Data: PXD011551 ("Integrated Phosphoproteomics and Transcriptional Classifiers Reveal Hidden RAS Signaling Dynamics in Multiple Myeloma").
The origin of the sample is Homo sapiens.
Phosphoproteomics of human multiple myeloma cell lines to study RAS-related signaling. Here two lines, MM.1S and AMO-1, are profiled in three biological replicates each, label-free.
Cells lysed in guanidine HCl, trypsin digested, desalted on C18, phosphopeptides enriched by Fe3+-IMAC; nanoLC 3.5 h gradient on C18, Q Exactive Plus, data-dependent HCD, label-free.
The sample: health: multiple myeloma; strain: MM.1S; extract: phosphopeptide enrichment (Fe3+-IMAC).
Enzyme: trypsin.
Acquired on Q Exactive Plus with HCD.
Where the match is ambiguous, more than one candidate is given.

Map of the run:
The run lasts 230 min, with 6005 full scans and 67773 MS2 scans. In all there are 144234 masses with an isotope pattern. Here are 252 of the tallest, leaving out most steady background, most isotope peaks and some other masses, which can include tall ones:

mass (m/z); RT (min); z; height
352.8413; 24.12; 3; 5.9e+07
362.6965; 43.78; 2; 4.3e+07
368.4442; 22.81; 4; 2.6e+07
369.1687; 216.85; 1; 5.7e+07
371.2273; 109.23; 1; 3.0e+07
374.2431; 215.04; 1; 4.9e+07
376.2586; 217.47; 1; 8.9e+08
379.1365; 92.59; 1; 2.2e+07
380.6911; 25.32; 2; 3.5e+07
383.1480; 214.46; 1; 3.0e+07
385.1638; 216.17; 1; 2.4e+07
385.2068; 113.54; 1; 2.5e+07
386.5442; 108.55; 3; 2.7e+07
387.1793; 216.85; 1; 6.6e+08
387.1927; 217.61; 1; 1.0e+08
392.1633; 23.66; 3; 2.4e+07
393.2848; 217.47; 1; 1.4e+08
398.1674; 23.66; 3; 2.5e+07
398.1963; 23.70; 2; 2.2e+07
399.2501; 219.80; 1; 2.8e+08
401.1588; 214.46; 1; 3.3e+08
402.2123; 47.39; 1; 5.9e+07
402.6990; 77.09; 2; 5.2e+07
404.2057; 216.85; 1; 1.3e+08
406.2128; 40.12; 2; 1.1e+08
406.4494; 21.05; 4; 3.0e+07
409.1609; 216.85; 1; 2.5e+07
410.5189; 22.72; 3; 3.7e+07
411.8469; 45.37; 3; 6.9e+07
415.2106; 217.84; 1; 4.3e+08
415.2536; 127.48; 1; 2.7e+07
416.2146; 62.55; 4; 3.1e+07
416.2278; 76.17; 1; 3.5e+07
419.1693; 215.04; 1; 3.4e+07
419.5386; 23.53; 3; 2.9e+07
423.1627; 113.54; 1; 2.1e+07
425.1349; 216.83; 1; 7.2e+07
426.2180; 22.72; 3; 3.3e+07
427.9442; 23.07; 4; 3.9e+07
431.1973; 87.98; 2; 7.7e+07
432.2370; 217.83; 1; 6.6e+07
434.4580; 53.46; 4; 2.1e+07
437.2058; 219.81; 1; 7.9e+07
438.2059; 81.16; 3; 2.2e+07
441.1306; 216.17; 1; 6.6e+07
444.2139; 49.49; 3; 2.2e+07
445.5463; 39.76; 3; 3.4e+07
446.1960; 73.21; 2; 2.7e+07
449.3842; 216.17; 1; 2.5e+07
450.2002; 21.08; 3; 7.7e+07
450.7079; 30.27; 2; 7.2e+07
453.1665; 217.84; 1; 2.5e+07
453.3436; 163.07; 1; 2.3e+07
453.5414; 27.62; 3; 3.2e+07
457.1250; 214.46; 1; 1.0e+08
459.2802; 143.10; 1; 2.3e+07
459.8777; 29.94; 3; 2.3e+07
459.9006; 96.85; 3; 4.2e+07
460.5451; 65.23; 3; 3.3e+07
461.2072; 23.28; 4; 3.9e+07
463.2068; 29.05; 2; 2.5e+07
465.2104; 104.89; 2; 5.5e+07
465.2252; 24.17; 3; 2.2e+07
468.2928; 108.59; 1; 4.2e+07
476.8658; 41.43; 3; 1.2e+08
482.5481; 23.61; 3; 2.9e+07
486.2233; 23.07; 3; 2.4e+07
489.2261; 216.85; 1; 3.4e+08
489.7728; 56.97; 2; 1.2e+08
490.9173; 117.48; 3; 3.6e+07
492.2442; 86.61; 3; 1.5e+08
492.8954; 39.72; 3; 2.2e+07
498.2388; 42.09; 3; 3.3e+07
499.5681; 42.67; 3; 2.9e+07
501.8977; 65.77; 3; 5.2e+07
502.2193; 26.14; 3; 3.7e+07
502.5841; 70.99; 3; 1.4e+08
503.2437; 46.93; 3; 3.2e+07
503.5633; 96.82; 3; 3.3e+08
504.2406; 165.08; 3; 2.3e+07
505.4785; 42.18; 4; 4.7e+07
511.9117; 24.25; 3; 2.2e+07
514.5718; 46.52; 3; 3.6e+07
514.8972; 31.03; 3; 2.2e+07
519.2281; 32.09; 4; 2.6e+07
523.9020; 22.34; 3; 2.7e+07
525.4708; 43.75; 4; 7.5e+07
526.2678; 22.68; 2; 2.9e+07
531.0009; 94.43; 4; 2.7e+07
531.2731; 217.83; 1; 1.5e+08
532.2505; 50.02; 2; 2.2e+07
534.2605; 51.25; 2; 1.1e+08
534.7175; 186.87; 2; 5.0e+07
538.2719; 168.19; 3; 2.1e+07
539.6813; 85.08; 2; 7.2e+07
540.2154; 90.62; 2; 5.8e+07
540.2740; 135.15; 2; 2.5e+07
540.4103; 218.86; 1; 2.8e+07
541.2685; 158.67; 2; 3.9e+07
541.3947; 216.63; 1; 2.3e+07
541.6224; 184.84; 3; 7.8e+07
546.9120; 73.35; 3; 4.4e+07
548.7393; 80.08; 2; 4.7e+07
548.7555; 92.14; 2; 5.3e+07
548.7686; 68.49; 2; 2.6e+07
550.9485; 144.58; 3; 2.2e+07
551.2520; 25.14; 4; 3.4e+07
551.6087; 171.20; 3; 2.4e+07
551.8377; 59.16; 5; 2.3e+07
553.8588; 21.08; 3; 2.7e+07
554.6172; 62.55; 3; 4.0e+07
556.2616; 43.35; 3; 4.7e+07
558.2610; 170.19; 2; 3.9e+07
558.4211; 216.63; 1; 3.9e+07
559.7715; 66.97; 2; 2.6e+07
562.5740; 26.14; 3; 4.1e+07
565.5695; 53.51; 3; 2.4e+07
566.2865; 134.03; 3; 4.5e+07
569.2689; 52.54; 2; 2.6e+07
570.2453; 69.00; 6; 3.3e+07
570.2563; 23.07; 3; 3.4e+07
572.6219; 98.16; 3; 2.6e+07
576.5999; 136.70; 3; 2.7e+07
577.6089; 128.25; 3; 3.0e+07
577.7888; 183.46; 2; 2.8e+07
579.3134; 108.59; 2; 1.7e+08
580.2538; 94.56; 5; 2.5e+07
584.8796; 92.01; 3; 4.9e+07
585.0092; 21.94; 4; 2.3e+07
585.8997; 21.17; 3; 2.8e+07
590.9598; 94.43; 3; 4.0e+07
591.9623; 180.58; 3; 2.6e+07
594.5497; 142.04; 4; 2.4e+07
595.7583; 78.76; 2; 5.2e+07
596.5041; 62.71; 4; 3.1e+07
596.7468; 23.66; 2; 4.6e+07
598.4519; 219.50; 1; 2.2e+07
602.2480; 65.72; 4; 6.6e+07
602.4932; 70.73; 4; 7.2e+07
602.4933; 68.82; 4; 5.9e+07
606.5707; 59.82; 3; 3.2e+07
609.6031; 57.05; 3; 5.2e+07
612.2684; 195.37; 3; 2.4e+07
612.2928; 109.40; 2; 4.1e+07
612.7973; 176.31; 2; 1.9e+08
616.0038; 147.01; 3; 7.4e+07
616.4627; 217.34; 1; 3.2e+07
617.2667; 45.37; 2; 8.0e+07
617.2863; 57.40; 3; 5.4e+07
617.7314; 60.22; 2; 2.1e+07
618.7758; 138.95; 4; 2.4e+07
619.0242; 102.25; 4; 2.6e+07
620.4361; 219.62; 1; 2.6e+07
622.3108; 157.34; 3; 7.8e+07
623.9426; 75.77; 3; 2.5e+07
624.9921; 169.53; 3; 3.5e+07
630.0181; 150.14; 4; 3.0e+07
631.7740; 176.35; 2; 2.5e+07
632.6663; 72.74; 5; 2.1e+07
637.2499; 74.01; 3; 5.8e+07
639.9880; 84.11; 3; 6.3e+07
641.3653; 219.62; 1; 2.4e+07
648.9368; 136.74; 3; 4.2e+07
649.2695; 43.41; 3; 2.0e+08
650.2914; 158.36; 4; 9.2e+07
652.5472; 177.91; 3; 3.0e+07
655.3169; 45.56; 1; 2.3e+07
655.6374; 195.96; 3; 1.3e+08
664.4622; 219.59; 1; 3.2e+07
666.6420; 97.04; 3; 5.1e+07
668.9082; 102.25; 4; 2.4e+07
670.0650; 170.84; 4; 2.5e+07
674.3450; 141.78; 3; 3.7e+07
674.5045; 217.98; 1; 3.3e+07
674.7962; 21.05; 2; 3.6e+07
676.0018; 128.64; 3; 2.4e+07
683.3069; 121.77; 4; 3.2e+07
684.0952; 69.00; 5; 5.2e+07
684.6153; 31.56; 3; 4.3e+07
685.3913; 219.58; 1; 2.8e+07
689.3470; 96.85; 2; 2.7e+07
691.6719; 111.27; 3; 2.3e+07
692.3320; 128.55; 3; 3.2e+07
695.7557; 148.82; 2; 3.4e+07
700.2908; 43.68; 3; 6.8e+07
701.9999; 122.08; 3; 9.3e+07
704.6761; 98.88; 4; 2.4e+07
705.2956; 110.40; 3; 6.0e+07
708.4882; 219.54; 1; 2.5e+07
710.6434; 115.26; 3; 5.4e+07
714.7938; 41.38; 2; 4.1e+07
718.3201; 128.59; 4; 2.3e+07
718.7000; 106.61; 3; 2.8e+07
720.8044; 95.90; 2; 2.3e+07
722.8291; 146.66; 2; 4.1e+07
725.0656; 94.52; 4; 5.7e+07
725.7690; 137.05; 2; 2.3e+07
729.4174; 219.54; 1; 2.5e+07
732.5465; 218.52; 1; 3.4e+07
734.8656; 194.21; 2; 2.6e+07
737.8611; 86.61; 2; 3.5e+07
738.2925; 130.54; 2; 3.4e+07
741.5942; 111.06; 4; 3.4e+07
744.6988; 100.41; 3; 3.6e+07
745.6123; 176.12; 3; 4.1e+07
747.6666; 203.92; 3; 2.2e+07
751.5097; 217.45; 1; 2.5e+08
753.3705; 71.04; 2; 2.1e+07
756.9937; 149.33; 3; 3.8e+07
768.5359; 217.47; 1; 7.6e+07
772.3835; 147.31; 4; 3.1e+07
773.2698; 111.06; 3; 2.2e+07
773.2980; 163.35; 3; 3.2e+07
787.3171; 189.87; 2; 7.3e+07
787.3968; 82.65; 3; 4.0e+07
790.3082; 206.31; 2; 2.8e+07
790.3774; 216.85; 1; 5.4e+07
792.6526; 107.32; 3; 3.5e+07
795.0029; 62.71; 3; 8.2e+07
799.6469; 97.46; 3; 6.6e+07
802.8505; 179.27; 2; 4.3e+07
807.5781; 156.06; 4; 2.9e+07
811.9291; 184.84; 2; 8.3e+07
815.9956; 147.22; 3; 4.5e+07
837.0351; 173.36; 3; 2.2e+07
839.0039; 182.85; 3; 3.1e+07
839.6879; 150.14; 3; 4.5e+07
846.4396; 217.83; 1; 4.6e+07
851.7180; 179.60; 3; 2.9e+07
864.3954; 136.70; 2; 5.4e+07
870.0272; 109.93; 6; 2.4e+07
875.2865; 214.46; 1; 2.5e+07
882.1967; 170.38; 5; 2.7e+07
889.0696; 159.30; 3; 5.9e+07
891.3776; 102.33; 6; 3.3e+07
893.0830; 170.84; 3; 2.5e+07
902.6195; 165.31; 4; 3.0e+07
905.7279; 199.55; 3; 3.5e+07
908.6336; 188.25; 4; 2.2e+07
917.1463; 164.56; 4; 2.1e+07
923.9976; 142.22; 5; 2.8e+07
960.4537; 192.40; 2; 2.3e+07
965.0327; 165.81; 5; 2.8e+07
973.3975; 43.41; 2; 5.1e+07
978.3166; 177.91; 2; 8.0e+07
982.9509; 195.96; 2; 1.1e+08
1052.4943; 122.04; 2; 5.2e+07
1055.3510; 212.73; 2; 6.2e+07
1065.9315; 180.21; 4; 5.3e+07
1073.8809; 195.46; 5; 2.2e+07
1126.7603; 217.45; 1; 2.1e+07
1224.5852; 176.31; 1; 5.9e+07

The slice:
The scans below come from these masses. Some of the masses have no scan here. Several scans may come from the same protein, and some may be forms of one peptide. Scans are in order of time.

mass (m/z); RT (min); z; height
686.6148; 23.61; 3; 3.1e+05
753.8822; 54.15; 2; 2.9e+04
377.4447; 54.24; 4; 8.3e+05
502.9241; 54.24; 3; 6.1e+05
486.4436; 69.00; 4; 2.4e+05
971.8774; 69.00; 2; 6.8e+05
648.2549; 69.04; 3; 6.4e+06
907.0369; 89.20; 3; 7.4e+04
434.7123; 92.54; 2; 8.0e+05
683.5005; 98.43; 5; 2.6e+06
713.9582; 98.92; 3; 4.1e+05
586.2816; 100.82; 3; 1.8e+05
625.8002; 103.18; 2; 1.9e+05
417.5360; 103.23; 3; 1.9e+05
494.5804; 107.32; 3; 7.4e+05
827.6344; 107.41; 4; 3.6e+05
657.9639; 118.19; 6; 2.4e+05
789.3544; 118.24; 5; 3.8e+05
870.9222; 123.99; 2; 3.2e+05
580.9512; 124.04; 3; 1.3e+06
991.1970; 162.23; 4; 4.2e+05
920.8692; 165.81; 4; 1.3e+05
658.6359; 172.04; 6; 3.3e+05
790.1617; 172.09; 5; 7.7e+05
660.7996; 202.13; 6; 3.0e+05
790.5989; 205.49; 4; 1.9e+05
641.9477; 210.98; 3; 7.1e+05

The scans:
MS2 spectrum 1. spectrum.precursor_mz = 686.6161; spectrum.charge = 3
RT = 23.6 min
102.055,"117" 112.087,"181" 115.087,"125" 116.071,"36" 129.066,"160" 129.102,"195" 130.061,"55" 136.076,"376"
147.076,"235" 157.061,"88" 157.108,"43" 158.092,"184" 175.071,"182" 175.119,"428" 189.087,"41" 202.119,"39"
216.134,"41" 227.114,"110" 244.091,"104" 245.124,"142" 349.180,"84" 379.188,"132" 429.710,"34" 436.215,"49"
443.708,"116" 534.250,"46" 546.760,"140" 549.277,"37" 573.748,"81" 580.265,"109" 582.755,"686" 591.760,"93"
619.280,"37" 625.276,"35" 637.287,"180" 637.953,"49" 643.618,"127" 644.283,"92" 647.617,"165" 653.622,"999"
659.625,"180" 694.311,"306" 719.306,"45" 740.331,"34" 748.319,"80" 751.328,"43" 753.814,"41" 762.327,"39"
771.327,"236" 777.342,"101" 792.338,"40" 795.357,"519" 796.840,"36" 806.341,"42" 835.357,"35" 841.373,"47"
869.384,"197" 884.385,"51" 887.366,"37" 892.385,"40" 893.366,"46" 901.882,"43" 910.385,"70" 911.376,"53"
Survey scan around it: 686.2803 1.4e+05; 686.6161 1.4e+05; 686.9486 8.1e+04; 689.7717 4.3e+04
Leading candidate: SSSRGGS(ph)REYDTGGGSSSSR as its M+1 isotope, probability 65%; else SSS(ph)RGGSREYDTGGGSSSSR as its M+1 isotope, probability 20%; else SS(ph)SRGGSREYDTGGGSSSSR as its M+1 isotope, probability 5%
The doubt is over which residue is modified.
Assignments, taking the likeliest candidate:
102.055 → immonium E
112.087 → immonium R-NH3
136.076 → immonium Y
147.076 → a2
157.061 → b2-H2O
157.108 → y1-H2O
158.092 → y1-NH3
175.071 → b2
175.119 → y1
244.091 → b3-H2O
245.124 → y2-NH3
349.180 → y3
379.188 → b8-H3PO4++
436.215 → y4
443.708 → b9-H3PO4++
580.265 → y6
582.755 → b11-H3PO4++
619.280 → y7-H2O
637.287 → y7
653.622 → parent-H3PO4+++
694.311 → y8
762.327 → b16-H3PO4++
771.327 → y16-H3PO4++
777.342 → y9-H2O
795.357 → y9
893.366 → y10-NH3
910.385 → y10

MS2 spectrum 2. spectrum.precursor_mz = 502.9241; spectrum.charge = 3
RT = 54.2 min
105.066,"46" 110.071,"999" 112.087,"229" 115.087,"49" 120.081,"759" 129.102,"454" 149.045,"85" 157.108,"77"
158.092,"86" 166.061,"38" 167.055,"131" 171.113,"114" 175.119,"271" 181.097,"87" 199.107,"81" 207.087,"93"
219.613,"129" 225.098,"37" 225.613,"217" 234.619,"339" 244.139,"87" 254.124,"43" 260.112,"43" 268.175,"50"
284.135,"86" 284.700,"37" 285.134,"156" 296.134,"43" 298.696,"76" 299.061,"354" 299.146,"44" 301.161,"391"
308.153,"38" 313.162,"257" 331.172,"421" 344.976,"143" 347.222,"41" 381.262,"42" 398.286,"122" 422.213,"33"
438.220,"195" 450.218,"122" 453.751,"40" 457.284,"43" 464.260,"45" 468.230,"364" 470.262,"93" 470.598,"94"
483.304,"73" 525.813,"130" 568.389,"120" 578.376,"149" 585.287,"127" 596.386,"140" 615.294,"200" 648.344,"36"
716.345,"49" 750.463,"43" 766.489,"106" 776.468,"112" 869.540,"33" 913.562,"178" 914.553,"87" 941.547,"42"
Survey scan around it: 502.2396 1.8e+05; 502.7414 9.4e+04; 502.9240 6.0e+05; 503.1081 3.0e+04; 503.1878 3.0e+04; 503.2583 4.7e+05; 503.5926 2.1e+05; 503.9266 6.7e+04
Leading candidate: LKRPTPTFHSS(ph)R, probability 85%; else LKRPTPTFHS(ph)SR, probability 15%
The doubt is over which residue is modified.
Assignments, taking the likeliest candidate:
110.071 → immonium H
112.087 → immonium R-NH3
120.081 → immonium F
157.108 → y1-H2O
158.092 → y1-NH3
171.113 → int. PT-CO
175.119 → y1
181.097 → int. PT-H2O
199.107 → int. PT
207.087 → int. HS-H2O
225.098 → int. HS
234.619 → y4-H3PO4++
244.139 → y2-H3PO4
285.134 → int. FH
298.696 → b5++
308.153 → y5-H3PO4++
331.172 → y3-H3PO4
347.222 → b6++
381.262 → b3-NH3
398.286 → b3
468.230 → y4-H3PO4
470.262 → parent-H3PO4+++
470.598 → parent-H3PO4+++ 13C
483.304 → int. KRPT
568.389 → a5
578.376 → b5-H2O
596.386 → b5
615.294 → y5-H3PO4
648.344 → y11-H3PO4++
716.345 → y6-H3PO4
776.468 → b7-H2O
913.562 → a8
941.547 → b8

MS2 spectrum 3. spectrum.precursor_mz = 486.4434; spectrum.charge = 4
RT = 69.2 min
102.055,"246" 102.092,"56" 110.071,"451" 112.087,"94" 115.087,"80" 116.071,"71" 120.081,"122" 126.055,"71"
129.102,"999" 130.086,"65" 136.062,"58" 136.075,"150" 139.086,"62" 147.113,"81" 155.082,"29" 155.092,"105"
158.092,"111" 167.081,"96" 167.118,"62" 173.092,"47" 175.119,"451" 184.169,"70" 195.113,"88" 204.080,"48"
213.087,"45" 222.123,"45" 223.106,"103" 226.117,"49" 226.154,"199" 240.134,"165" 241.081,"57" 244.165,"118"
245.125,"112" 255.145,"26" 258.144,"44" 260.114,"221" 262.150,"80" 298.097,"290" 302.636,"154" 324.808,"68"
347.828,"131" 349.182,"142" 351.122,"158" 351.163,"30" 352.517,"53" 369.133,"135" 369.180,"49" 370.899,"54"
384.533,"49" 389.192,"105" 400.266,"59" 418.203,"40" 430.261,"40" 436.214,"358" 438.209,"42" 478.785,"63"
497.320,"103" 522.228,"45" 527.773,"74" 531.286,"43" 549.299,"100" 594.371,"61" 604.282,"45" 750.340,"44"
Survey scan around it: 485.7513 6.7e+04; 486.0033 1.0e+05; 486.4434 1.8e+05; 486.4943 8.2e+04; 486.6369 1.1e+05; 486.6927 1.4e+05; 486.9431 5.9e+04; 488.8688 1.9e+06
Leading candidate: HC(cam)APS(ph)PDRS(ph)PELSSSR, probability 90%
Assignments:
102.055 → immonium E
110.071 → immonium H
112.087 → immonium R-NH3
158.092 → y1-NH3
175.119 → y1
245.125 → y2-NH3
262.150 → y2
298.097 → b2
349.182 → y3
351.122 → b3-H2O
369.133 → b3
418.203 → y4-H2O
436.214 → y4
531.286 → y5-H2O
549.299 → y5

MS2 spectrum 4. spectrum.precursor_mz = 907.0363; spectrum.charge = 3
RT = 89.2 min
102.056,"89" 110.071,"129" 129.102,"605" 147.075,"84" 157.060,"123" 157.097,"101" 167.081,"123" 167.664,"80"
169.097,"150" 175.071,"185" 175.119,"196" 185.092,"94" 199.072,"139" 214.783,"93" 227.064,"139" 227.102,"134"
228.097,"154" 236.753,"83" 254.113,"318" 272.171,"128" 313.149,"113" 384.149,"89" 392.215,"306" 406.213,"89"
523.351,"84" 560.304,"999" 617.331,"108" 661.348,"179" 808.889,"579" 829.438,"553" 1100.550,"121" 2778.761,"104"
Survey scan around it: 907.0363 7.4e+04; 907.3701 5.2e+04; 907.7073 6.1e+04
Leading candidate: SSSSASQSNHSC(cam)TS(ph)MPSSPATPASGTK, probability 15%; else SSSSAS(ph)QSNHSC(cam)TSMPSSPATPASGTK, probability 10%; else SSSS(ph)ASQSNHSC(cam)TSMPSSPATPASGTK, probability 5%; else SSS(ph)SASQSNHSC(cam)TSMPSSPATPASGTK, probability 5%
The doubt is over which residue is modified.
Assignments, taking the likeliest candidate:
110.071 → immonium H
129.102 → y1-H2O
147.075 → a2
157.060 → b2-H2O
157.097 → int. PS-CO
167.081 → int. PS-H2O
169.097 → int. PA
175.071 → b2
185.092 → int. PS
313.149 → int. PASG
392.215 → y4
406.213 → y9-H2O++
560.304 → y6
661.348 → y7
829.438 → y9
1100.550 → y12

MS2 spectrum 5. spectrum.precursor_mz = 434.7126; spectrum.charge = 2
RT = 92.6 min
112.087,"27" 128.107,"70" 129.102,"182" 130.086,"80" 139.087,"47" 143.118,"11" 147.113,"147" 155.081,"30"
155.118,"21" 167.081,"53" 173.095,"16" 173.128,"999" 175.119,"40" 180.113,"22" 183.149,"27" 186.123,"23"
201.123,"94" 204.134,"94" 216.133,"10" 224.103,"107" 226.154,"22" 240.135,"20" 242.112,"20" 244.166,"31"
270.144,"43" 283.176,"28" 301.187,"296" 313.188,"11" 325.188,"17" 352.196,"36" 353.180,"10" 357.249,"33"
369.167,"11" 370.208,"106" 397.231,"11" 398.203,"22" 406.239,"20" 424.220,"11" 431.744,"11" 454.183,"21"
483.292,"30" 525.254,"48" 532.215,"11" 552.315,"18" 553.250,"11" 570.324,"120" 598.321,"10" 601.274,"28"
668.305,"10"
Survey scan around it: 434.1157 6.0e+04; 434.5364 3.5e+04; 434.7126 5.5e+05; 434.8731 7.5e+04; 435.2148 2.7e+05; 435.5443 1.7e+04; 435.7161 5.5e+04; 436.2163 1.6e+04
Leading candidate: SLSLS(ph)PGK, probability 90%; else SLS(ph)LSPGK, probability 10%
The doubt is over which residue is modified.
Assignments, taking the likeliest candidate:
129.102 → y1-H2O
130.086 → y1-NH3
147.113 → y1
155.081 → int. PG
173.128 → a2
186.123 → y2-H2O
201.123 → b2
204.134 → y2
270.144 → b3-H2O
283.176 → y3-H2O
301.187 → y3
370.208 → y4-H3PO4
483.292 → y5-H3PO4
570.324 → y6-H3PO4
668.305 → y6

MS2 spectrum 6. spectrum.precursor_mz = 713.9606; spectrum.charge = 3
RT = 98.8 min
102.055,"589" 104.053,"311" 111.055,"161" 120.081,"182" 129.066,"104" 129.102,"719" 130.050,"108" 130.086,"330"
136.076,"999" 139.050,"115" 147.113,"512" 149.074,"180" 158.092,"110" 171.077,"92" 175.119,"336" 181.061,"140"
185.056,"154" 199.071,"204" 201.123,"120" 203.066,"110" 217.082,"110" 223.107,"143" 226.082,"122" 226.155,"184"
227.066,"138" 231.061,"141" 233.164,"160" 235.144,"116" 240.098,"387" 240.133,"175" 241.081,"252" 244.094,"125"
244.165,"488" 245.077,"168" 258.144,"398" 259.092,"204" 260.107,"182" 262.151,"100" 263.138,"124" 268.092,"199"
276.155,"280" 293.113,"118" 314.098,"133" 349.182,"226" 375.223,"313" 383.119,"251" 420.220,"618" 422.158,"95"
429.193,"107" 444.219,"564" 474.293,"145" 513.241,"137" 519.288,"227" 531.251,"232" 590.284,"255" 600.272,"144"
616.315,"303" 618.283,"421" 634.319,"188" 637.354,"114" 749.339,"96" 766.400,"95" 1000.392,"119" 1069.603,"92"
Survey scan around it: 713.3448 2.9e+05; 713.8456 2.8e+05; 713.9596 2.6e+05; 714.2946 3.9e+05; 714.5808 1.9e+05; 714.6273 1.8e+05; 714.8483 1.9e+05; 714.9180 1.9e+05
Leading candidate: RTADSSSS(ph)EDEEEYVVEK, probability 60%; else RTADSSS(ph)SEDEEEYVVEK, probability 35%
The doubt is over which residue is modified.
Assignments, taking the likeliest candidate:
102.055 → immonium E
129.102 → y1-H2O
130.086 → y1-NH3
136.076 → immonium Y
147.113 → y1
258.144 → y2-H2O
276.155 → y2
375.223 → y3
422.158 → int. EEY
444.219 → b4
474.293 → y4
513.241 → b5-H2O
531.251 → b5
590.284 → a6
600.272 → b6-H2O
618.283 → b6
637.354 → y5
766.400 → y6

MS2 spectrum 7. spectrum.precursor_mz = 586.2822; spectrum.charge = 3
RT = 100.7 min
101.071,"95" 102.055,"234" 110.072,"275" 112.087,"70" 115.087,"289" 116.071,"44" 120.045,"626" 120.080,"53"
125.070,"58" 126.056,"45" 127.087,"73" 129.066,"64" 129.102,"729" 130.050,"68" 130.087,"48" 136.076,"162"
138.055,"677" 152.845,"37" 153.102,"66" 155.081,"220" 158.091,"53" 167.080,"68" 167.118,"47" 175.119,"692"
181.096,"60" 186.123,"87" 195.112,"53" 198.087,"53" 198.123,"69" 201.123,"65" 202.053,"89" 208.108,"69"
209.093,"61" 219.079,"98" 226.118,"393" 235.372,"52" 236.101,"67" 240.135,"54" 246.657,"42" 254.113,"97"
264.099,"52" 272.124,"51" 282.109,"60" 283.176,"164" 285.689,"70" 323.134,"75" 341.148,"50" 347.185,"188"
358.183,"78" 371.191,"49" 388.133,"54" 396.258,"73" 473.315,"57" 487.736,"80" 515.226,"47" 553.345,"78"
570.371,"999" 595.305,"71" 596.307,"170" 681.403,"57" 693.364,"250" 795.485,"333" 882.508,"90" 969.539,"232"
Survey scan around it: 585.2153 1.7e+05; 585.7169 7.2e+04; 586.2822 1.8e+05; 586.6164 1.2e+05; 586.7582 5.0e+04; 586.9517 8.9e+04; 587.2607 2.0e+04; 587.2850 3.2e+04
Leading candidate: AM(ox)S(ph)TTSISSPQPGKLR, probability 40%; else AM(ox)ST(ph)TSISSPQPGKLR, probability 25%; else AM(ox)STTS(ph)ISSPQPGKLR, probability 15%; else AM(ox)STT(ph)SISSPQPGKLR, probability 10%
The doubt is over which residue is modified.
Assignments, taking the likeliest candidate:
101.071 → immonium Q
112.087 → immonium R-NH3
155.081 → b2-CH4SO
158.091 → y1-NH3
175.119 → y1
219.079 → b2
254.113 → int. SSP-H2O
272.124 → int. SSP
283.176 → int. PGK
285.689 → y5++
396.258 → int. PGKL
473.315 → y4
553.345 → y5-NH3
570.371 → y5
681.403 → y6-NH3
795.485 → y7
882.508 → y8
969.539 → y9

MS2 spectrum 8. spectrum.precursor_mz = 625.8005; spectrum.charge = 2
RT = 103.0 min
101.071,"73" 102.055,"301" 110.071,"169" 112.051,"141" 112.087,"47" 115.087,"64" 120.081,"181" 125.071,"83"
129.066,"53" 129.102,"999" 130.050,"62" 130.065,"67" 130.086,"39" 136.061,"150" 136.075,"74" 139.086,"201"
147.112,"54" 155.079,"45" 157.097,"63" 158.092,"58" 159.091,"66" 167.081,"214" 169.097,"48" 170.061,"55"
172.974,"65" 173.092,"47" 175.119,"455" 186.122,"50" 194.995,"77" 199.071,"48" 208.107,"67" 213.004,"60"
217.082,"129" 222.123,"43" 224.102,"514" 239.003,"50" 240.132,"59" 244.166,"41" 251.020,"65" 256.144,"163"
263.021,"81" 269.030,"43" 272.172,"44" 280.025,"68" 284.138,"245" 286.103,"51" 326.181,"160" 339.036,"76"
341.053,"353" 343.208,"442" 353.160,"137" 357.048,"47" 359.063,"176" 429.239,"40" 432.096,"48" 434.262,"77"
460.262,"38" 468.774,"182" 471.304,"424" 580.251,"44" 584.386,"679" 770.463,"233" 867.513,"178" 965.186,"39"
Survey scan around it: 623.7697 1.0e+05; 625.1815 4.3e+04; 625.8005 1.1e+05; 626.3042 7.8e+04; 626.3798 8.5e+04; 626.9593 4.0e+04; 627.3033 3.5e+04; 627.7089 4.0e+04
Leading candidate: TDS(ph)PWIKPAR, probability 99%
Assignments:
112.087 → immonium R-NH3
158.092 → y1-NH3
159.091 → immonium W
175.119 → y1
199.071 → b2-H2O
217.082 → b2
286.103 → b3-H3PO4
326.181 → y3-NH3
343.208 → y3
434.262 → y7++
468.774 → y8-H3PO4++
471.304 → y4
584.386 → y5
770.463 → y6
867.513 → y7

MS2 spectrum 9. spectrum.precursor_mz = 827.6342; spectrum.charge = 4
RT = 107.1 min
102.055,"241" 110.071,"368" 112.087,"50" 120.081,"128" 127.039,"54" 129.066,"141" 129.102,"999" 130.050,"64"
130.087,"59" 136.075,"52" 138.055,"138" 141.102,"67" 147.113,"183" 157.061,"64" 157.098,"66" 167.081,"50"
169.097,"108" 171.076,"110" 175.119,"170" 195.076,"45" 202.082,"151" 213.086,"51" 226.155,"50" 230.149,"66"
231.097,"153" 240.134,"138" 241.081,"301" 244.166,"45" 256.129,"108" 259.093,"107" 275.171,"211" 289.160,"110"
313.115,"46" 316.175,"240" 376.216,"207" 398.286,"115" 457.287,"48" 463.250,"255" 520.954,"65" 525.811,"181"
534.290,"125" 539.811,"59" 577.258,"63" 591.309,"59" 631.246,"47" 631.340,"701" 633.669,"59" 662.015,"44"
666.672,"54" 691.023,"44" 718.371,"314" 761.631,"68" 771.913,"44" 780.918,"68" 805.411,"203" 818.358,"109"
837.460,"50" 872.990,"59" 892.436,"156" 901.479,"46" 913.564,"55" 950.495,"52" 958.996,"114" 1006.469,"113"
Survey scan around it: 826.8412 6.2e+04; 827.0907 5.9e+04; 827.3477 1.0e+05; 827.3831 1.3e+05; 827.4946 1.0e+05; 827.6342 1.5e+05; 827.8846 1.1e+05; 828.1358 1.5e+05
Leading candidate: LKRPTPTFHSS(ph)RTS(ph)LAGDTSNSSSPASTGAK as its M+1 isotope, probability 10%; else LKRPTPTFHS(ph)SRTS(ph)LAGDTSNSSSPASTGAK as its M+1 isotope, probability 10%; else LKRPTPTFHS(ph)S(ph)RTSLAGDTSNSSSPASTGAK as its M+1 isotope, probability 10%; else LKRPTPTFHSSRT(ph)S(ph)LAGDTSNSSSPASTGAK as its M+1 isotope, probability 10%
The doubt is over which residue is modified.
Assignments, taking the likeliest candidate:
110.071 → immonium H
112.087 → immonium R-NH3
120.081 → immonium F
129.066 → int. AG
129.102 → y1-H2O
130.087 → y1-NH3
141.102 → int. PA-CO
147.113 → y1
169.097 → int. PA
202.082 → int. SN
256.129 → int. SPA
275.171 → y3
316.175 → y7++
376.216 → y4
398.286 → b3
463.250 → y5
534.290 → y6
539.811 → b9++
631.340 → y7
718.371 → y8
805.411 → y9
892.436 → y10
1006.469 → y11

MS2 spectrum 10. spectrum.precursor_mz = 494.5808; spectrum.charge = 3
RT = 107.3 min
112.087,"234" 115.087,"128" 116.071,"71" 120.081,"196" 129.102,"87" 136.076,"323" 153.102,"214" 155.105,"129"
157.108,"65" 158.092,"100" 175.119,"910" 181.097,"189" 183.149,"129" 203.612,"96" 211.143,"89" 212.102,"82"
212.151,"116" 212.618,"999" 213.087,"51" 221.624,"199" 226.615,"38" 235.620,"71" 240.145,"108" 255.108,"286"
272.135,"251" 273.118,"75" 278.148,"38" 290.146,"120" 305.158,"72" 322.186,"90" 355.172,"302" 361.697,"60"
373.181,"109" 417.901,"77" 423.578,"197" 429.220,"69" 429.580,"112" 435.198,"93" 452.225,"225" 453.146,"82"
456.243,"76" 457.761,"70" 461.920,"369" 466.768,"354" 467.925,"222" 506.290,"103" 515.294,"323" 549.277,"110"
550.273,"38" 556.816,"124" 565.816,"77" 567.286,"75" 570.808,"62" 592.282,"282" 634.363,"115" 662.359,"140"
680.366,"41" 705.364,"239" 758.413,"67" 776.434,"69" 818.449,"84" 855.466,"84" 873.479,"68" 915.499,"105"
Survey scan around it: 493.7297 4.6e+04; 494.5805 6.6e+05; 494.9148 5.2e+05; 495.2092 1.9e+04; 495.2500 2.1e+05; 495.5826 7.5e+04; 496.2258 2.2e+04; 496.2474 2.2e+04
Leading candidate: DRT(ph)PPLLYRDR, probability 99%
Assignments:
112.087 → immonium R-NH3
136.076 → immonium Y
157.108 → y1-H2O
158.092 → y1-NH3
175.119 → y1
183.149 → int. PL-CO
211.143 → int. PL
226.615 → b4-H3PO4++
255.108 → b2-NH3
272.135 → b2
273.118 → y2-NH3
290.146 → y2
305.158 → y4++
355.172 → b3-H3PO4
361.697 → y5++
429.220 → y3-NH3
435.198 → int. YRD
452.225 → b4-H3PO4
453.146 → b3
457.761 → y7-H2O++
461.920 → parent-H3PO4+++
466.768 → y7++
506.290 → y8-H2O++
515.294 → y8++
549.277 → b5-H3PO4
556.816 → y9-H3PO4++
592.282 → y4-NH3
662.359 → b6-H3PO4
705.364 → y5-NH3
758.413 → int. PLLYRD
818.449 → y6-NH3
915.499 → y7-NH3

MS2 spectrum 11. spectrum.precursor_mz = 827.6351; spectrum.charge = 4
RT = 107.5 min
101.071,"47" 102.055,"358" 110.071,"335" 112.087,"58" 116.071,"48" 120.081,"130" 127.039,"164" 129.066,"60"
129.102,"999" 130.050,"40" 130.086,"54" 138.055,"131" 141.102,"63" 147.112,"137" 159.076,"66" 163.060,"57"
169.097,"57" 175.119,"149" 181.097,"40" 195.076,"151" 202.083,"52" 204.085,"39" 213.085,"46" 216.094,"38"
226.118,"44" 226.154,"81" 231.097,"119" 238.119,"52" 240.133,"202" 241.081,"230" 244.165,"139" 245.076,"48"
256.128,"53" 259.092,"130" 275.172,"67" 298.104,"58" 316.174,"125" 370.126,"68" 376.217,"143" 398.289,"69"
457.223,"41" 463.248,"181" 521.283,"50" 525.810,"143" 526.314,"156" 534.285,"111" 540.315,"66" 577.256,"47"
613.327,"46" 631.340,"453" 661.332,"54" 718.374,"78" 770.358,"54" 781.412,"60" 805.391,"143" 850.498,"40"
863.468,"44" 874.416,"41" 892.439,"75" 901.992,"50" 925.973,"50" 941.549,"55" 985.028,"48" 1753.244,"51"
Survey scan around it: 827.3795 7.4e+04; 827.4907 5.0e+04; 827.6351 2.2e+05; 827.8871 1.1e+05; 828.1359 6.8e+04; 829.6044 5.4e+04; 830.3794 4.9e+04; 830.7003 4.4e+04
Leading candidate: LKRPTPTFHS(ph)SRTS(ph)LAGDTSNSSSPASTGAK as its M+1 isotope, probability 10%; else LKRPTPTFHSS(ph)RTS(ph)LAGDTSNSSSPASTGAK as its M+1 isotope, probability 10%; else LKRPTPTFHS(ph)S(ph)RTSLAGDTSNSSSPASTGAK as its M+1 isotope, probability 10%; else LKRPTPTFHSSRT(ph)S(ph)LAGDTSNSSSPASTGAK as its M+1 isotope, probability 5%
The doubt is over which residue is modified.
Assignments, taking the likeliest candidate:
110.071 → immonium H
112.087 → immonium R-NH3
120.081 → immonium F
129.102 → y1-H2O
130.086 → y1-NH3
147.112 → y1
238.119 → int. SPA-H2O
256.128 → int. SPA
275.172 → y3
316.174 → y7++
376.217 → y4
398.289 → b3
463.248 → y5
534.285 → y6
613.327 → y7-H2O
631.340 → y7
718.374 → y8
805.391 → y9
874.416 → y10-H2O
892.439 → y10
941.549 → b8

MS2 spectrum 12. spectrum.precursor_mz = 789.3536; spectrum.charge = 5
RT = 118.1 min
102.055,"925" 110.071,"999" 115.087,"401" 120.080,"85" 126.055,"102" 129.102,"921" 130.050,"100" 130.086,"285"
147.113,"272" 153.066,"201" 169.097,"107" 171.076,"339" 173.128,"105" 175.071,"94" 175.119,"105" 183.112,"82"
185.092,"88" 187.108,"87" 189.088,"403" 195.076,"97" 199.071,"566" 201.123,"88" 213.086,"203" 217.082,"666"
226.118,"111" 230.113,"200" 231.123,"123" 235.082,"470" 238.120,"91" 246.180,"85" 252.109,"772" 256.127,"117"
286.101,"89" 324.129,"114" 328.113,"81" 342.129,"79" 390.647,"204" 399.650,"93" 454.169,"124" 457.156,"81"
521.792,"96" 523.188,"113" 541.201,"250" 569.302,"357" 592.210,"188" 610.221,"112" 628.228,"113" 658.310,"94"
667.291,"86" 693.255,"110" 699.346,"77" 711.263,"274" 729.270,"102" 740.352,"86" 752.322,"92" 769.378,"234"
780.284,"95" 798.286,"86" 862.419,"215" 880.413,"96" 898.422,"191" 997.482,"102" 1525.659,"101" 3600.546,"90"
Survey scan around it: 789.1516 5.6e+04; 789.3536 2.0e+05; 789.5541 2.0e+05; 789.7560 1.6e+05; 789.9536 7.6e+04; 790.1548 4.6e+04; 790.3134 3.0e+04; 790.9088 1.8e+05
Leading candidate: NHSDSSTSESEVSSVS(ph)PLKNKHPDEDAVEAEGHEVK as its M+1 isotope, probability 30%; else NHSDSSTSES(ph)EVSSVSPLKNKHPDEDAVEAEGHEVK as its M+1 isotope, probability 20%; else NHSDSSTS(ph)ESEVSSVSPLKNKHPDEDAVEAEGHEVK as its M+1 isotope, probability 20%; else NHSDSSTSESEVSS(ph)VSPLKNKHPDEDAVEAEGHEVK as its M+1 isotope, probability 5%
The doubt is over which residue is modified.
Assignments, taking the likeliest candidate:
102.055 → immonium E
110.071 → immonium H
129.102 → y1-H2O
130.086 → y1-NH3
147.113 → y1
235.082 → b2-NH3
246.180 → y2
252.109 → b2
324.129 → int. EGH
342.129 → int. PDE
399.650 → b8-H2O++
454.169 → b4
457.156 → int. PDED
523.188 → b5-H2O
541.201 → b5
569.302 → y5
610.221 → b6-H2O
628.228 → b6
711.263 → b7-H2O
729.270 → b7
769.378 → y7
798.286 → b8-H2O
880.413 → y8-H2O
898.422 → y8
997.482 → y9

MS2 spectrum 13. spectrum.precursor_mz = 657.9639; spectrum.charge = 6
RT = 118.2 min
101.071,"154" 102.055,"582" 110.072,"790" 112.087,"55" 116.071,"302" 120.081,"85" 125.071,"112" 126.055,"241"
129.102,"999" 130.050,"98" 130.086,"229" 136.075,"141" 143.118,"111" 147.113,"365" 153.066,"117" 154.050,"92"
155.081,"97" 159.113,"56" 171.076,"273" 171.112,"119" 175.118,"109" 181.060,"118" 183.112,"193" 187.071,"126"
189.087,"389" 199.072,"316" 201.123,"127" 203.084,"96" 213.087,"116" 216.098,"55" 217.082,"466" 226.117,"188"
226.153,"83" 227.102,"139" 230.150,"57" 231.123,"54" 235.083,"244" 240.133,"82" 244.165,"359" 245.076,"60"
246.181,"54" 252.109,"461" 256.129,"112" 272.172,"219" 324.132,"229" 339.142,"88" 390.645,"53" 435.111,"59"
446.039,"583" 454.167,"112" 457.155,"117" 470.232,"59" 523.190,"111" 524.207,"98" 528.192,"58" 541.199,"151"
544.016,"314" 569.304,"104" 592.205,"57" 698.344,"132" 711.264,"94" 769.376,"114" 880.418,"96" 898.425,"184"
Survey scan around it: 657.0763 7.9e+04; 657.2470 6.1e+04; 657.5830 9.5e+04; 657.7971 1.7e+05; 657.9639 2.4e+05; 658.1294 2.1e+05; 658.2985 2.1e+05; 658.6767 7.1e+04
Leading candidate: NHSDSSTSESEVSSVS(ph)PLKNKHPDEDAVEAEGHEVK as its M+1 isotope, probability 25%; else NHSDSSTSES(ph)EVSSVSPLKNKHPDEDAVEAEGHEVK as its M+1 isotope, probability 15%; else NHSDSS(ph)TSESEVSSVSPLKNKHPDEDAVEAEGHEVK as its M+1 isotope, probability 15%; else NHSDSSTS(ph)ESEVSSVSPLKNKHPDEDAVEAEGHEVK as its M+1 isotope, probability 15%
The doubt is over which residue is modified.
Assignments, taking the likeliest candidate:
102.055 → immonium E
110.072 → immonium H
129.102 → y1-H2O
130.086 → y1-NH3
147.113 → y1
235.083 → b2-NH3
246.181 → y2
252.109 → b2
324.132 → int. EGH
339.142 → b3
454.167 → b4
457.155 → int. PDED
523.190 → b5-H2O
528.192 → int. PDEDA
541.199 → b5
569.304 → y5
698.344 → y6
711.264 → b7-H2O
769.376 → y7
880.418 → y8-H2O
898.425 → y8

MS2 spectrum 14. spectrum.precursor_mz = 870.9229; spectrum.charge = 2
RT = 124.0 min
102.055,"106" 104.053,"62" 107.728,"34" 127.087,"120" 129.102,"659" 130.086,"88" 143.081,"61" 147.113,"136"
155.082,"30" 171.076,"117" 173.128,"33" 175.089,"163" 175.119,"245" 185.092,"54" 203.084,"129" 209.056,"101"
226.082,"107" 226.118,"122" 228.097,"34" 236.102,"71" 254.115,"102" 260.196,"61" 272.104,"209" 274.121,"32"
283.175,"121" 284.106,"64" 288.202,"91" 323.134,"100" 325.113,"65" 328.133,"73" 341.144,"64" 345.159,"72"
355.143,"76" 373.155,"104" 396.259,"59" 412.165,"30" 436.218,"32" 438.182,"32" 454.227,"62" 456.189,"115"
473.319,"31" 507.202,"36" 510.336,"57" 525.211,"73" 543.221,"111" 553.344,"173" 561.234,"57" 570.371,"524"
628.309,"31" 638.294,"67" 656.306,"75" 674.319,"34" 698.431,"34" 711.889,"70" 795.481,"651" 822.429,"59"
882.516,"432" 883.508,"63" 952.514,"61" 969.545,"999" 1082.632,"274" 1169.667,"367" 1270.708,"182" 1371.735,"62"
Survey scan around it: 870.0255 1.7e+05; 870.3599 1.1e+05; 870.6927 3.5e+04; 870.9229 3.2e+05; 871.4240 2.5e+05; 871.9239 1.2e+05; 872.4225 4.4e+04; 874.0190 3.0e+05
Leading candidate: AMS(ph)TTSISSPQPGKLR, probability 95%
Assignments:
104.053 → immonium M
127.087 → int. PG-CO
155.082 → int. PG
175.089 → a2
175.119 → y1
185.092 → int. SP
203.084 → b2
226.118 → int. PQ
272.104 → b3-H3PO4
283.175 → int. PGK
288.202 → y2
373.155 → b4-H3PO4
396.259 → int. PGKL
473.319 → y4
553.344 → y5-NH3
561.234 → b6-H3PO4
570.371 → y5
674.319 → b7-H3PO4
698.431 → y6
795.481 → y7
882.516 → y8
952.514 → y9-NH3
969.545 → y9
1082.632 → y10
1169.667 → y11
1270.708 → y12

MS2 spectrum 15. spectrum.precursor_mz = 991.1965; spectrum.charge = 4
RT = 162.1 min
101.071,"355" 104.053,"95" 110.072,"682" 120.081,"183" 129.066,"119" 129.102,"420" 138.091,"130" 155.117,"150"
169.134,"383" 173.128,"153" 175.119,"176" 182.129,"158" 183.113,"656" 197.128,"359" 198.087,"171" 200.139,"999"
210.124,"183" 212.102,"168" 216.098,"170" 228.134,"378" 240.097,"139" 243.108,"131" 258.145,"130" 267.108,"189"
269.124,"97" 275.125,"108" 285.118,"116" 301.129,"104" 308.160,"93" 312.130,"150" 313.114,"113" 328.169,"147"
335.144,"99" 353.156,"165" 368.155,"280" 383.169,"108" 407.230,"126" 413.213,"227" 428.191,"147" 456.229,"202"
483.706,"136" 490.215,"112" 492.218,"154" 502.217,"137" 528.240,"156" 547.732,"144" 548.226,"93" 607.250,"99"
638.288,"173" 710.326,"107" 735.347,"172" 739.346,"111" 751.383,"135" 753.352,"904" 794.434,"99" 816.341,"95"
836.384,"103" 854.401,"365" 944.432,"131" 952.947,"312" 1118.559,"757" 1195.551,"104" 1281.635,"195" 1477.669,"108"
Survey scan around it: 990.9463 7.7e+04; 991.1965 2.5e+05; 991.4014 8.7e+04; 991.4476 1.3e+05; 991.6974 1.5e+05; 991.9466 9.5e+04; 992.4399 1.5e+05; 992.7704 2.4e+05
Leading candidate: QVPVMQGTGM(ox)QGASIQGGSQPGGFS(ph)PGQNQVTPQDHEK as its M+1 isotope, probability 55%
Assignments:
101.071 → a1
104.053 → immonium M
110.072 → immonium H
120.081 → immonium F
129.066 → int. GA
129.102 → y1-H2O
169.134 → int. VP-CO
197.128 → int. VP
198.087 → int. SQ-H2O
200.139 → a2
210.124 → b2-H2O
212.102 → int. PGG
216.098 → int. SQ
228.134 → b2
243.108 → int. QN
258.145 → y2-H2O
267.108 → int. HE
308.160 → b3-NH3
328.169 → int. PVM
407.230 → b4-NH3
413.213 → y3
428.191 → int. GQNQ
456.229 → int. PVMQ
528.240 → y4
607.250 → int. PQDHE
638.288 → y5-H2O
735.347 → y6-H2O
739.346 → y13++
753.352 → y6
836.384 → y7-H2O
854.401 → y7
952.947 → y18-H3PO4++

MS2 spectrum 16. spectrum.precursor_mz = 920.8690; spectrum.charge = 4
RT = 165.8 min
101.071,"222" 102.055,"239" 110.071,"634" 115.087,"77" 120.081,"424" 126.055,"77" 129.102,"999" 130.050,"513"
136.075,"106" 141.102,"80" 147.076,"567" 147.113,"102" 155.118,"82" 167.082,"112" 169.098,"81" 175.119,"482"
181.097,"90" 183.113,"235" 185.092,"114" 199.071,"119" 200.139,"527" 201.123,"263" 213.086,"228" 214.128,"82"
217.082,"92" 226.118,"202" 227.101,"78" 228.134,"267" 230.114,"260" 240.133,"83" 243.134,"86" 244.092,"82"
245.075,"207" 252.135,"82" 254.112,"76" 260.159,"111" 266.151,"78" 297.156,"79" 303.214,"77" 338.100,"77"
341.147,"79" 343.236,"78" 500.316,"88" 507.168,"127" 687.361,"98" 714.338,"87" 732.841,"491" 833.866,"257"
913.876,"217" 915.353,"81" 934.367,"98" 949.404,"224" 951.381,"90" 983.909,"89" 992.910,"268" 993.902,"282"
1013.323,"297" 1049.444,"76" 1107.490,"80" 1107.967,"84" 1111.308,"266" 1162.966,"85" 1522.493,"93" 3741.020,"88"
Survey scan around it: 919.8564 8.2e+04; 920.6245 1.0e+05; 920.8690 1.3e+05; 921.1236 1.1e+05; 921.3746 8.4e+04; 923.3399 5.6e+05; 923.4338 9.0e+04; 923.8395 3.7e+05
Leading candidate: RGS(ph)DAS(ph)DFDLLETQ(deam)SAC(cam)SDTSESSAAGGQGNSRR, probability 45%; else RGS(ph)DAS(ph)DFDLLETQSAC(cam)SDTSESSAAGGQGNSRR as its M+1 isotope, probability 45%
The 1 Da shift has two readings: isotope or deamidation.
Assignments, taking the likeliest candidate:
101.071 → immonium Q
102.055 → immonium E
120.081 → immonium F
175.119 → y1
214.128 → b2
230.114 → int. SAA
507.168 → b9-H3PO4++
732.841 → y15++
833.866 → y17++
913.876 → y18++
949.404 → y19++
983.909 → y20-H2O++
992.910 → y20++
1013.323 → b9-H3PO4
1107.967 → y22++
1111.308 → b9

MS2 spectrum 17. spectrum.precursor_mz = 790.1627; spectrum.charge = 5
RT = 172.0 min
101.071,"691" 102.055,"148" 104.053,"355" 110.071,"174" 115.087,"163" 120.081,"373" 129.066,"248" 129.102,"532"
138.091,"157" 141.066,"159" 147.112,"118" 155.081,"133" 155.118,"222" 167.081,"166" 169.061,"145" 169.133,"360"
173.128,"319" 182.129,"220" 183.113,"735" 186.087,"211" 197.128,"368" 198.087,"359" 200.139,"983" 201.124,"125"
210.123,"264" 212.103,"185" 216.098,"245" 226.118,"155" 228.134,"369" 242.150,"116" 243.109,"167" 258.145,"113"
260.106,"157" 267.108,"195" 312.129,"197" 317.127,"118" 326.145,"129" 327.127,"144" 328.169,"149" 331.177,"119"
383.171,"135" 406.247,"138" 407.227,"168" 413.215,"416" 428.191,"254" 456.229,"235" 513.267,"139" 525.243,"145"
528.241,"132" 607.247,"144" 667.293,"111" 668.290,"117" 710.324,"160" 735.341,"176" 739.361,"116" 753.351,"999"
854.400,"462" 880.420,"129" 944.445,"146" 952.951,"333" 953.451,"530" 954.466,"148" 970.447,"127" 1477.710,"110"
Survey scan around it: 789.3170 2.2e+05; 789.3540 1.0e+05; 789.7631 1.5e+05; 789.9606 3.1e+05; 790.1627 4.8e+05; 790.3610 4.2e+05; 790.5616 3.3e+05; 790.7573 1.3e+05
Leading candidate: QVPVMQGTGMQGASIQGGSQPGGFS(ph)PGQNQVTPQDHEK as its M+2 isotope, probability 50%
Assignments:
101.071 → a1
102.055 → immonium E
104.053 → immonium M
110.071 → immonium H
120.081 → immonium F
129.066 → int. GA
129.102 → y1-H2O
147.112 → y1
155.081 → int. PG
169.133 → int. VP-CO
173.128 → int. SI-CO
183.113 → int. SI-H2O
186.087 → int. QG
197.128 → int. VP
198.087 → int. SQ-H2O
200.139 → a2
201.124 → int. SI
210.123 → b2-H2O
212.103 → int. PGG
216.098 → int. SQ
226.118 → int. QP
228.134 → b2
242.150 → int. IQ
243.109 → int. QN
258.145 → y2-H2O
260.106 → int. MQ
267.108 → int. HE
317.127 → int. MQG
328.169 → int. PVM
406.247 → b4-H2O
407.227 → b4-NH3
413.215 → y3
428.191 → int. GQNQ
456.229 → int. PVMQ
525.243 → int. PGQNQ
528.241 → y4
607.247 → int. PQDHE
668.290 → y18+++
735.341 → y6-H2O
739.361 → y13++
753.351 → y6
854.400 → y7
952.951 → y18-H3PO4++
953.451 → y18-H3PO4++ 13C
1477.710 → y13

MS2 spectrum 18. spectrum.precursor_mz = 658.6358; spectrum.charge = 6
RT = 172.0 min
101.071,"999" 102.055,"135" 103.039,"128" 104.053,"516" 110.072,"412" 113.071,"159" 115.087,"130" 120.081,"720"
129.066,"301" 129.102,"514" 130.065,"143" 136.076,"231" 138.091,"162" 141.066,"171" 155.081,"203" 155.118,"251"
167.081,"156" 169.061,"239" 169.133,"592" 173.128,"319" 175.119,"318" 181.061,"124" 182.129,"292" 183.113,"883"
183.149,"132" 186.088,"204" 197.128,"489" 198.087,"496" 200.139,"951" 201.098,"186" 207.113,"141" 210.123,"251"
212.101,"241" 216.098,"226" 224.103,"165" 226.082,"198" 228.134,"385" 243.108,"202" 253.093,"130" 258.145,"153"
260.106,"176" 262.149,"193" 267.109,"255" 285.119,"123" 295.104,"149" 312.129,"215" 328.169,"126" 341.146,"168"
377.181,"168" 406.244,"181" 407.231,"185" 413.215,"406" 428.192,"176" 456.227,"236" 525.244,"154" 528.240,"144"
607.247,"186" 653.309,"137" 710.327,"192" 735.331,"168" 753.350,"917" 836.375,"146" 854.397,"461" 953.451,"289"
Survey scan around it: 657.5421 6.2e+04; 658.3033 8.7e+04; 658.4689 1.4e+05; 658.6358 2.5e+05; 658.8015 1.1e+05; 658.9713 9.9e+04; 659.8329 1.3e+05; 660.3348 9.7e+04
Leading candidate: QVPVMQGTGMQGASIQGGSQPGGFS(ph)PGQNQVTPQDHEK as its M+2 isotope, probability 15%; else QVPVMQGTGMQGASIQGGS(ph)QPGGFSPGQNQVTPQDHEK as its M+2 isotope, probability 15%; else QVPVMQGTGMQGAS(ph)IQGGSQPGGFSPGQNQVTPQDHEK as its M+2 isotope, probability 15%; else QVPVMQGT(ph)GMQGASIQGGSQPGGFSPGQNQVTPQDHEK as its M+2 isotope, probability 10%
The doubt is over which residue is modified.
Assignments, taking the likeliest candidate:
101.071 → a1
102.055 → immonium E
104.053 → immonium M
110.072 → immonium H
120.081 → immonium F
129.066 → int. GA
129.102 → y1-H2O
155.081 → int. PG
169.133 → int. VP-CO
186.088 → int. QG
197.128 → int. VP
198.087 → int. SQ-H2O
200.139 → a2
207.113 → y3++
210.123 → b2-H2O
212.101 → int. PGG
216.098 → int. SQ
228.134 → b2
243.108 → int. QN
253.093 → int. DH
258.145 → y2-H2O
260.106 → int. MQ
267.109 → int. HE
328.169 → int. PVM
341.146 → int. PQD
377.181 → y6++
406.244 → b4-H2O
407.231 → b4-NH3
413.215 → y3
456.227 → int. PVMQ
525.244 → int. PGQNQ
528.240 → y4
607.247 → int. PQDHE
653.309 → y11-H2O++
735.331 → y6-H2O
753.350 → y6
836.375 → y7-H2O
854.397 → y7
953.451 → y8

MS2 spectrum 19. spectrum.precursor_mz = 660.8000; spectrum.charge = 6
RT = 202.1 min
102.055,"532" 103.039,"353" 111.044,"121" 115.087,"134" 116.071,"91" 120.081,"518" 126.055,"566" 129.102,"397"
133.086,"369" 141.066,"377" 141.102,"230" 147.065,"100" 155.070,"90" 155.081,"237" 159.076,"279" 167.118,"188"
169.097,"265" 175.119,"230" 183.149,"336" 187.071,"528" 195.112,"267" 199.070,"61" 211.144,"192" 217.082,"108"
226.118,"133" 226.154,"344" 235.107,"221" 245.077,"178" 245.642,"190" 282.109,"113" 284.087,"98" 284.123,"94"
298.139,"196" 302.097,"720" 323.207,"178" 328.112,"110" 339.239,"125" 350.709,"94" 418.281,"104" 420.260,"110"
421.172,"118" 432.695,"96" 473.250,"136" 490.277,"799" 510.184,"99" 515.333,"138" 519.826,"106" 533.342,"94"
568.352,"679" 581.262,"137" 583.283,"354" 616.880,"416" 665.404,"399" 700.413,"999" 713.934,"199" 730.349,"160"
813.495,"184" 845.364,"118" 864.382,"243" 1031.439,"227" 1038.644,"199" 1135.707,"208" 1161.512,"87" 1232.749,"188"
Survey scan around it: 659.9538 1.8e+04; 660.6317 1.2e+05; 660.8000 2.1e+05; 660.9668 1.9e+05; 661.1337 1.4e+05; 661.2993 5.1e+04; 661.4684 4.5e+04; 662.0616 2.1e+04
Leading candidate: ADDFPVRDDPS(ph)DVT(ph)DEDEGPAEPPPPPKLPLPAFR as its M+1 isotope, probability 90%
Assignments:
102.055 → immonium E
120.081 → immonium F
141.102 → int. PA-CO
155.081 → int. GP
159.076 → a2
167.118 → int. PP-CO
169.097 → int. PA
175.119 → y1
183.149 → int. LP-CO
187.071 → b2
195.112 → int. PP
211.144 → int. LP
217.082 → int. DE-CO
226.118 → int. GPA
226.154 → int. PK
245.077 → int. DE
245.642 → y4++
284.087 → b3-H2O
284.123 → int. EGP
298.139 → int. PAE
302.097 → b3
323.207 → int. PPK
328.112 → int. DDP
339.239 → int. PKL
350.709 → y6++
420.260 → int. PPPK
473.250 → y4-NH3
490.277 → y4
519.826 → y9++
533.342 → int. PPPKL
568.352 → y10++
583.283 → int. PVRDD
616.880 → y11++
665.404 → y12++
700.413 → y6
713.934 → y13++
813.495 → y7
1031.439 → b9
1038.644 → y9
1135.707 → y10
1232.749 → y11

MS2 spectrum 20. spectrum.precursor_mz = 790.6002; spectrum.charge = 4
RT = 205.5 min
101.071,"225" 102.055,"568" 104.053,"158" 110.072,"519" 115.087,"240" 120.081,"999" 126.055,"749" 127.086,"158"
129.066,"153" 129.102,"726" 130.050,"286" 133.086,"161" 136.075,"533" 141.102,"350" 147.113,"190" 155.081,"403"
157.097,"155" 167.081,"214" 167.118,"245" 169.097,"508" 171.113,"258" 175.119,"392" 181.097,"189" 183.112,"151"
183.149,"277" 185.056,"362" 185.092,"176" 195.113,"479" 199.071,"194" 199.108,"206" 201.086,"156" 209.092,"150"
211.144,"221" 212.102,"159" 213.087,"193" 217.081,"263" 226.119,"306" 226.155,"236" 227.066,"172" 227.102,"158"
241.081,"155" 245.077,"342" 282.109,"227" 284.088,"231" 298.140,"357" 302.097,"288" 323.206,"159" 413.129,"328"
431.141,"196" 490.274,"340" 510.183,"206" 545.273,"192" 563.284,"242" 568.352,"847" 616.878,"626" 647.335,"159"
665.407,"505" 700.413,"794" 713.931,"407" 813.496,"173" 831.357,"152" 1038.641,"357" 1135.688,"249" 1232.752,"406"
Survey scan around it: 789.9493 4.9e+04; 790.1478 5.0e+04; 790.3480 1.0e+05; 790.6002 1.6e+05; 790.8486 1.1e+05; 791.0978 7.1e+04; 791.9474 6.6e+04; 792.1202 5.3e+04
Leading candidate: DDPS(ph)DVT(ph)DEDEGPAEPPPPPKLPLPAFR as its M+1 isotope, probability 90%
Assignments:
102.055 → immonium E
120.081 → immonium F
175.119 → y1
226.119 → int. GPA
284.088 → int. DEG-H2O
298.140 → int. PAE
302.097 → int. DEG
323.206 → int. PPK
431.141 → int. EDEG
490.274 → y4
568.352 → y10++
616.878 → y11++
665.407 → y12++
700.413 → y6
713.931 → y13++
813.496 → y7
1038.641 → y9
1135.688 → y10
1232.752 → y11

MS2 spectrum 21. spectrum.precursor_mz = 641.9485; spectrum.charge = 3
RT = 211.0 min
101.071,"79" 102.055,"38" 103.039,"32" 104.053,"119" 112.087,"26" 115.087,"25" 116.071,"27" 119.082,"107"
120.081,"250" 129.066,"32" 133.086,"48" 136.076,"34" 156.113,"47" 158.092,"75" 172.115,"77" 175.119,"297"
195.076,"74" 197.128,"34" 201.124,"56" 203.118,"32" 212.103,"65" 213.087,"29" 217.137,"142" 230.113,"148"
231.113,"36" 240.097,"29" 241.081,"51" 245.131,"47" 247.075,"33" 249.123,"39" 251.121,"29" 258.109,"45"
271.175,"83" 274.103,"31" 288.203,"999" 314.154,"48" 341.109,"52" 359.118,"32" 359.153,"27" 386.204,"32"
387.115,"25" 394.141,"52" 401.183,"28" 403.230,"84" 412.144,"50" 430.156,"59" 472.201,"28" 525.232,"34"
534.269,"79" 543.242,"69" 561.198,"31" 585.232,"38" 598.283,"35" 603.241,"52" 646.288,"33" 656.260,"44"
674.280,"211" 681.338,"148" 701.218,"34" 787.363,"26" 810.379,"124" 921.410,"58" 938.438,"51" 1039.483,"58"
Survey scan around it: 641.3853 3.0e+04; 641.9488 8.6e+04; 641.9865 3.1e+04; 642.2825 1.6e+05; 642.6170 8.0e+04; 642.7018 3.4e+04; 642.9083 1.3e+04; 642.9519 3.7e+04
Leading candidate: MLS(ph)SSDAITQEFMDLR, probability 60%; else MLSS(ph)SDAITQEFMDLR, probability 20%; else MLSSS(ph)DAITQEFMDLR, probability 15%
The doubt is over which residue is modified.
Assignments, taking the likeliest candidate:
101.071 → immonium Q
102.055 → immonium E
104.053 → immonium M
112.087 → immonium R-NH3
120.081 → immonium F
158.092 → y1-NH3
175.119 → y1
212.103 → int. TQ-H2O
217.137 → a2
230.113 → int. TQ
240.097 → int. QE-H2O
245.131 → b2
247.075 → int. MD
258.109 → int. QE
271.175 → y2-NH3
274.103 → int. SDA
288.203 → y2
314.154 → b3-H3PO4
359.153 → int. TQE
386.204 → y3-NH3
394.141 → int. FMD
401.183 → b4-H3PO4
403.230 → y3
534.269 → y4
603.241 → b6-H3PO4
674.280 → b7-H3PO4
681.338 → y5
701.218 → b6
787.363 → b8-H3PO4
810.379 → y6
921.410 → y7-NH3
938.438 → y7
1039.483 → y8

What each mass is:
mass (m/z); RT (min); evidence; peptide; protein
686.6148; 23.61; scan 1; SSSRGGS(ph)REYDTGGGSSSSR as its M+1 isotope (site uncertain); RBM15
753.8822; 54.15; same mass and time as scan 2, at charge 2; LKRPTPTFHSS(ph)R (site uncertain); MACF1
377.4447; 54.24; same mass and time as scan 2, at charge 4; LKRPTPTFHSS(ph)R (site uncertain); MACF1
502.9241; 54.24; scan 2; LKRPTPTFHSS(ph)R (site uncertain); MACF1
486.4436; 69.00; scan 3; HC(cam)APS(ph)PDRS(ph)PELSSSR; RBM15
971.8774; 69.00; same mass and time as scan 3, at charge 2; HC(cam)APS(ph)PDRS(ph)PELSSSR; RBM15
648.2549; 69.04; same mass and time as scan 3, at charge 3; HC(cam)APS(ph)PDRS(ph)PELSSSR; RBM15
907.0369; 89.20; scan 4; SSSSASQSNHSC(cam)TS(ph)MPSSPATPASGTK (only a guess); MACF1, if the peptide is right
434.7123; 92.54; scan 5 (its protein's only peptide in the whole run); SLSLS(ph)PGK (site uncertain); Immunoglobulin gamma-1 heavy chain (P0DOX5) (rests on one peptide)
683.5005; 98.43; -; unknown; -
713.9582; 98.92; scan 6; RTADSSSS(ph)EDEEEYVVEK (site uncertain); CBX5
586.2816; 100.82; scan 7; AM(ox)S(ph)TTSISSPQPGKLR (site uncertain); DBNL
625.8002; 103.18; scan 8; TDS(ph)PWIKPAR; EHMT1
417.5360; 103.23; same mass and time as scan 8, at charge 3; TDS(ph)PWIKPAR; EHMT1
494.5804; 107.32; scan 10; DRT(ph)PPLLYRDR; RBM15
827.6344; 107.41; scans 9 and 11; LKRPTPTFHSS(ph)RTS(ph)LAGDTSNSSSPASTGAK as its M+1 isotope (only a guess); MACF1, if the peptide is right
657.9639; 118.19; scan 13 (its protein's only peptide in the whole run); NHSDSSTSESEVSSVS(ph)PLKNKHPDEDAVEAEGHEVK as its M+1 isotope (only a guess); PPP4R2, if the peptide is right (rests on one peptide)
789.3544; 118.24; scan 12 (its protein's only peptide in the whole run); NHSDSSTSESEVSSVS(ph)PLKNKHPDEDAVEAEGHEVK as its M+1 isotope (only a guess); PPP4R2, if the peptide is right (rests on one peptide)
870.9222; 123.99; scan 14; AMS(ph)TTSISSPQPGKLR; DBNL
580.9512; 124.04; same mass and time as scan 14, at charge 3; AMS(ph)TTSISSPQPGKLR; DBNL
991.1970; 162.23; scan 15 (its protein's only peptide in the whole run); QVPVMQGTGM(ox)QGASIQGGSQPGGFS(ph)PGQNQVTPQDHEK as its M+1 isotope (uncertain); CSTF2, if the peptide is right (rests on one peptide)
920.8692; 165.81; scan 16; RGS(ph)DAS(ph)DFDLLETQ(deam)SAC(cam)SDTSESSAAGGQGNSRR (uncertain); MACF1
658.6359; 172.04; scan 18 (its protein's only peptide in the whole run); QVPVMQGTGMQGASIQGGSQPGGFS(ph)PGQNQVTPQDHEK as its M+2 isotope (only a guess); CSTF2, if the peptide is right (rests on one peptide)
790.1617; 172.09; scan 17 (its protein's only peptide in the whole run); QVPVMQGTGMQGASIQGGSQPGGFS(ph)PGQNQVTPQDHEK as its M+2 isotope (only a guess); CSTF2, if the peptide is right (rests on one peptide)
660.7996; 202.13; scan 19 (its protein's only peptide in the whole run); ADDFPVRDDPS(ph)DVT(ph)DEDEGPAEPPPPPKLPLPAFR as its M+1 isotope; RABL6 (rests on one peptide)
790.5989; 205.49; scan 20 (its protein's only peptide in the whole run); DDPS(ph)DVT(ph)DEDEGPAEPPPPPKLPLPAFR as its M+1 isotope; RABL6 (rests on one peptide)
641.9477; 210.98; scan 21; MLS(ph)SSDAITQEFMDLR (site uncertain); MACF1

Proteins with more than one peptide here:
- Scans 1, 3 and 10: 3 peptides of RNA-binding protein 15 (RBM15, Q96T37). These scans cover residues 103-122, 566-576 and 666-681 of its 977 residues.
- Scans 2, 16 and 21: 3 peptides of Microtubule-actin cross-linking factor 1, isoforms 1/2/3/4/5 (MACF1, Q9UPN3). These scans cover residues 1374-1389, 7269-7280 and 7328-7361 of its 7388 residues. Scans 4, 9 and 11 may belong here too.
- Scans 19 and 20: 2 peptides of Rab-like protein 6 (RABL6, Q3YEC7). These scans cover residues 586-620 of its 729 residues.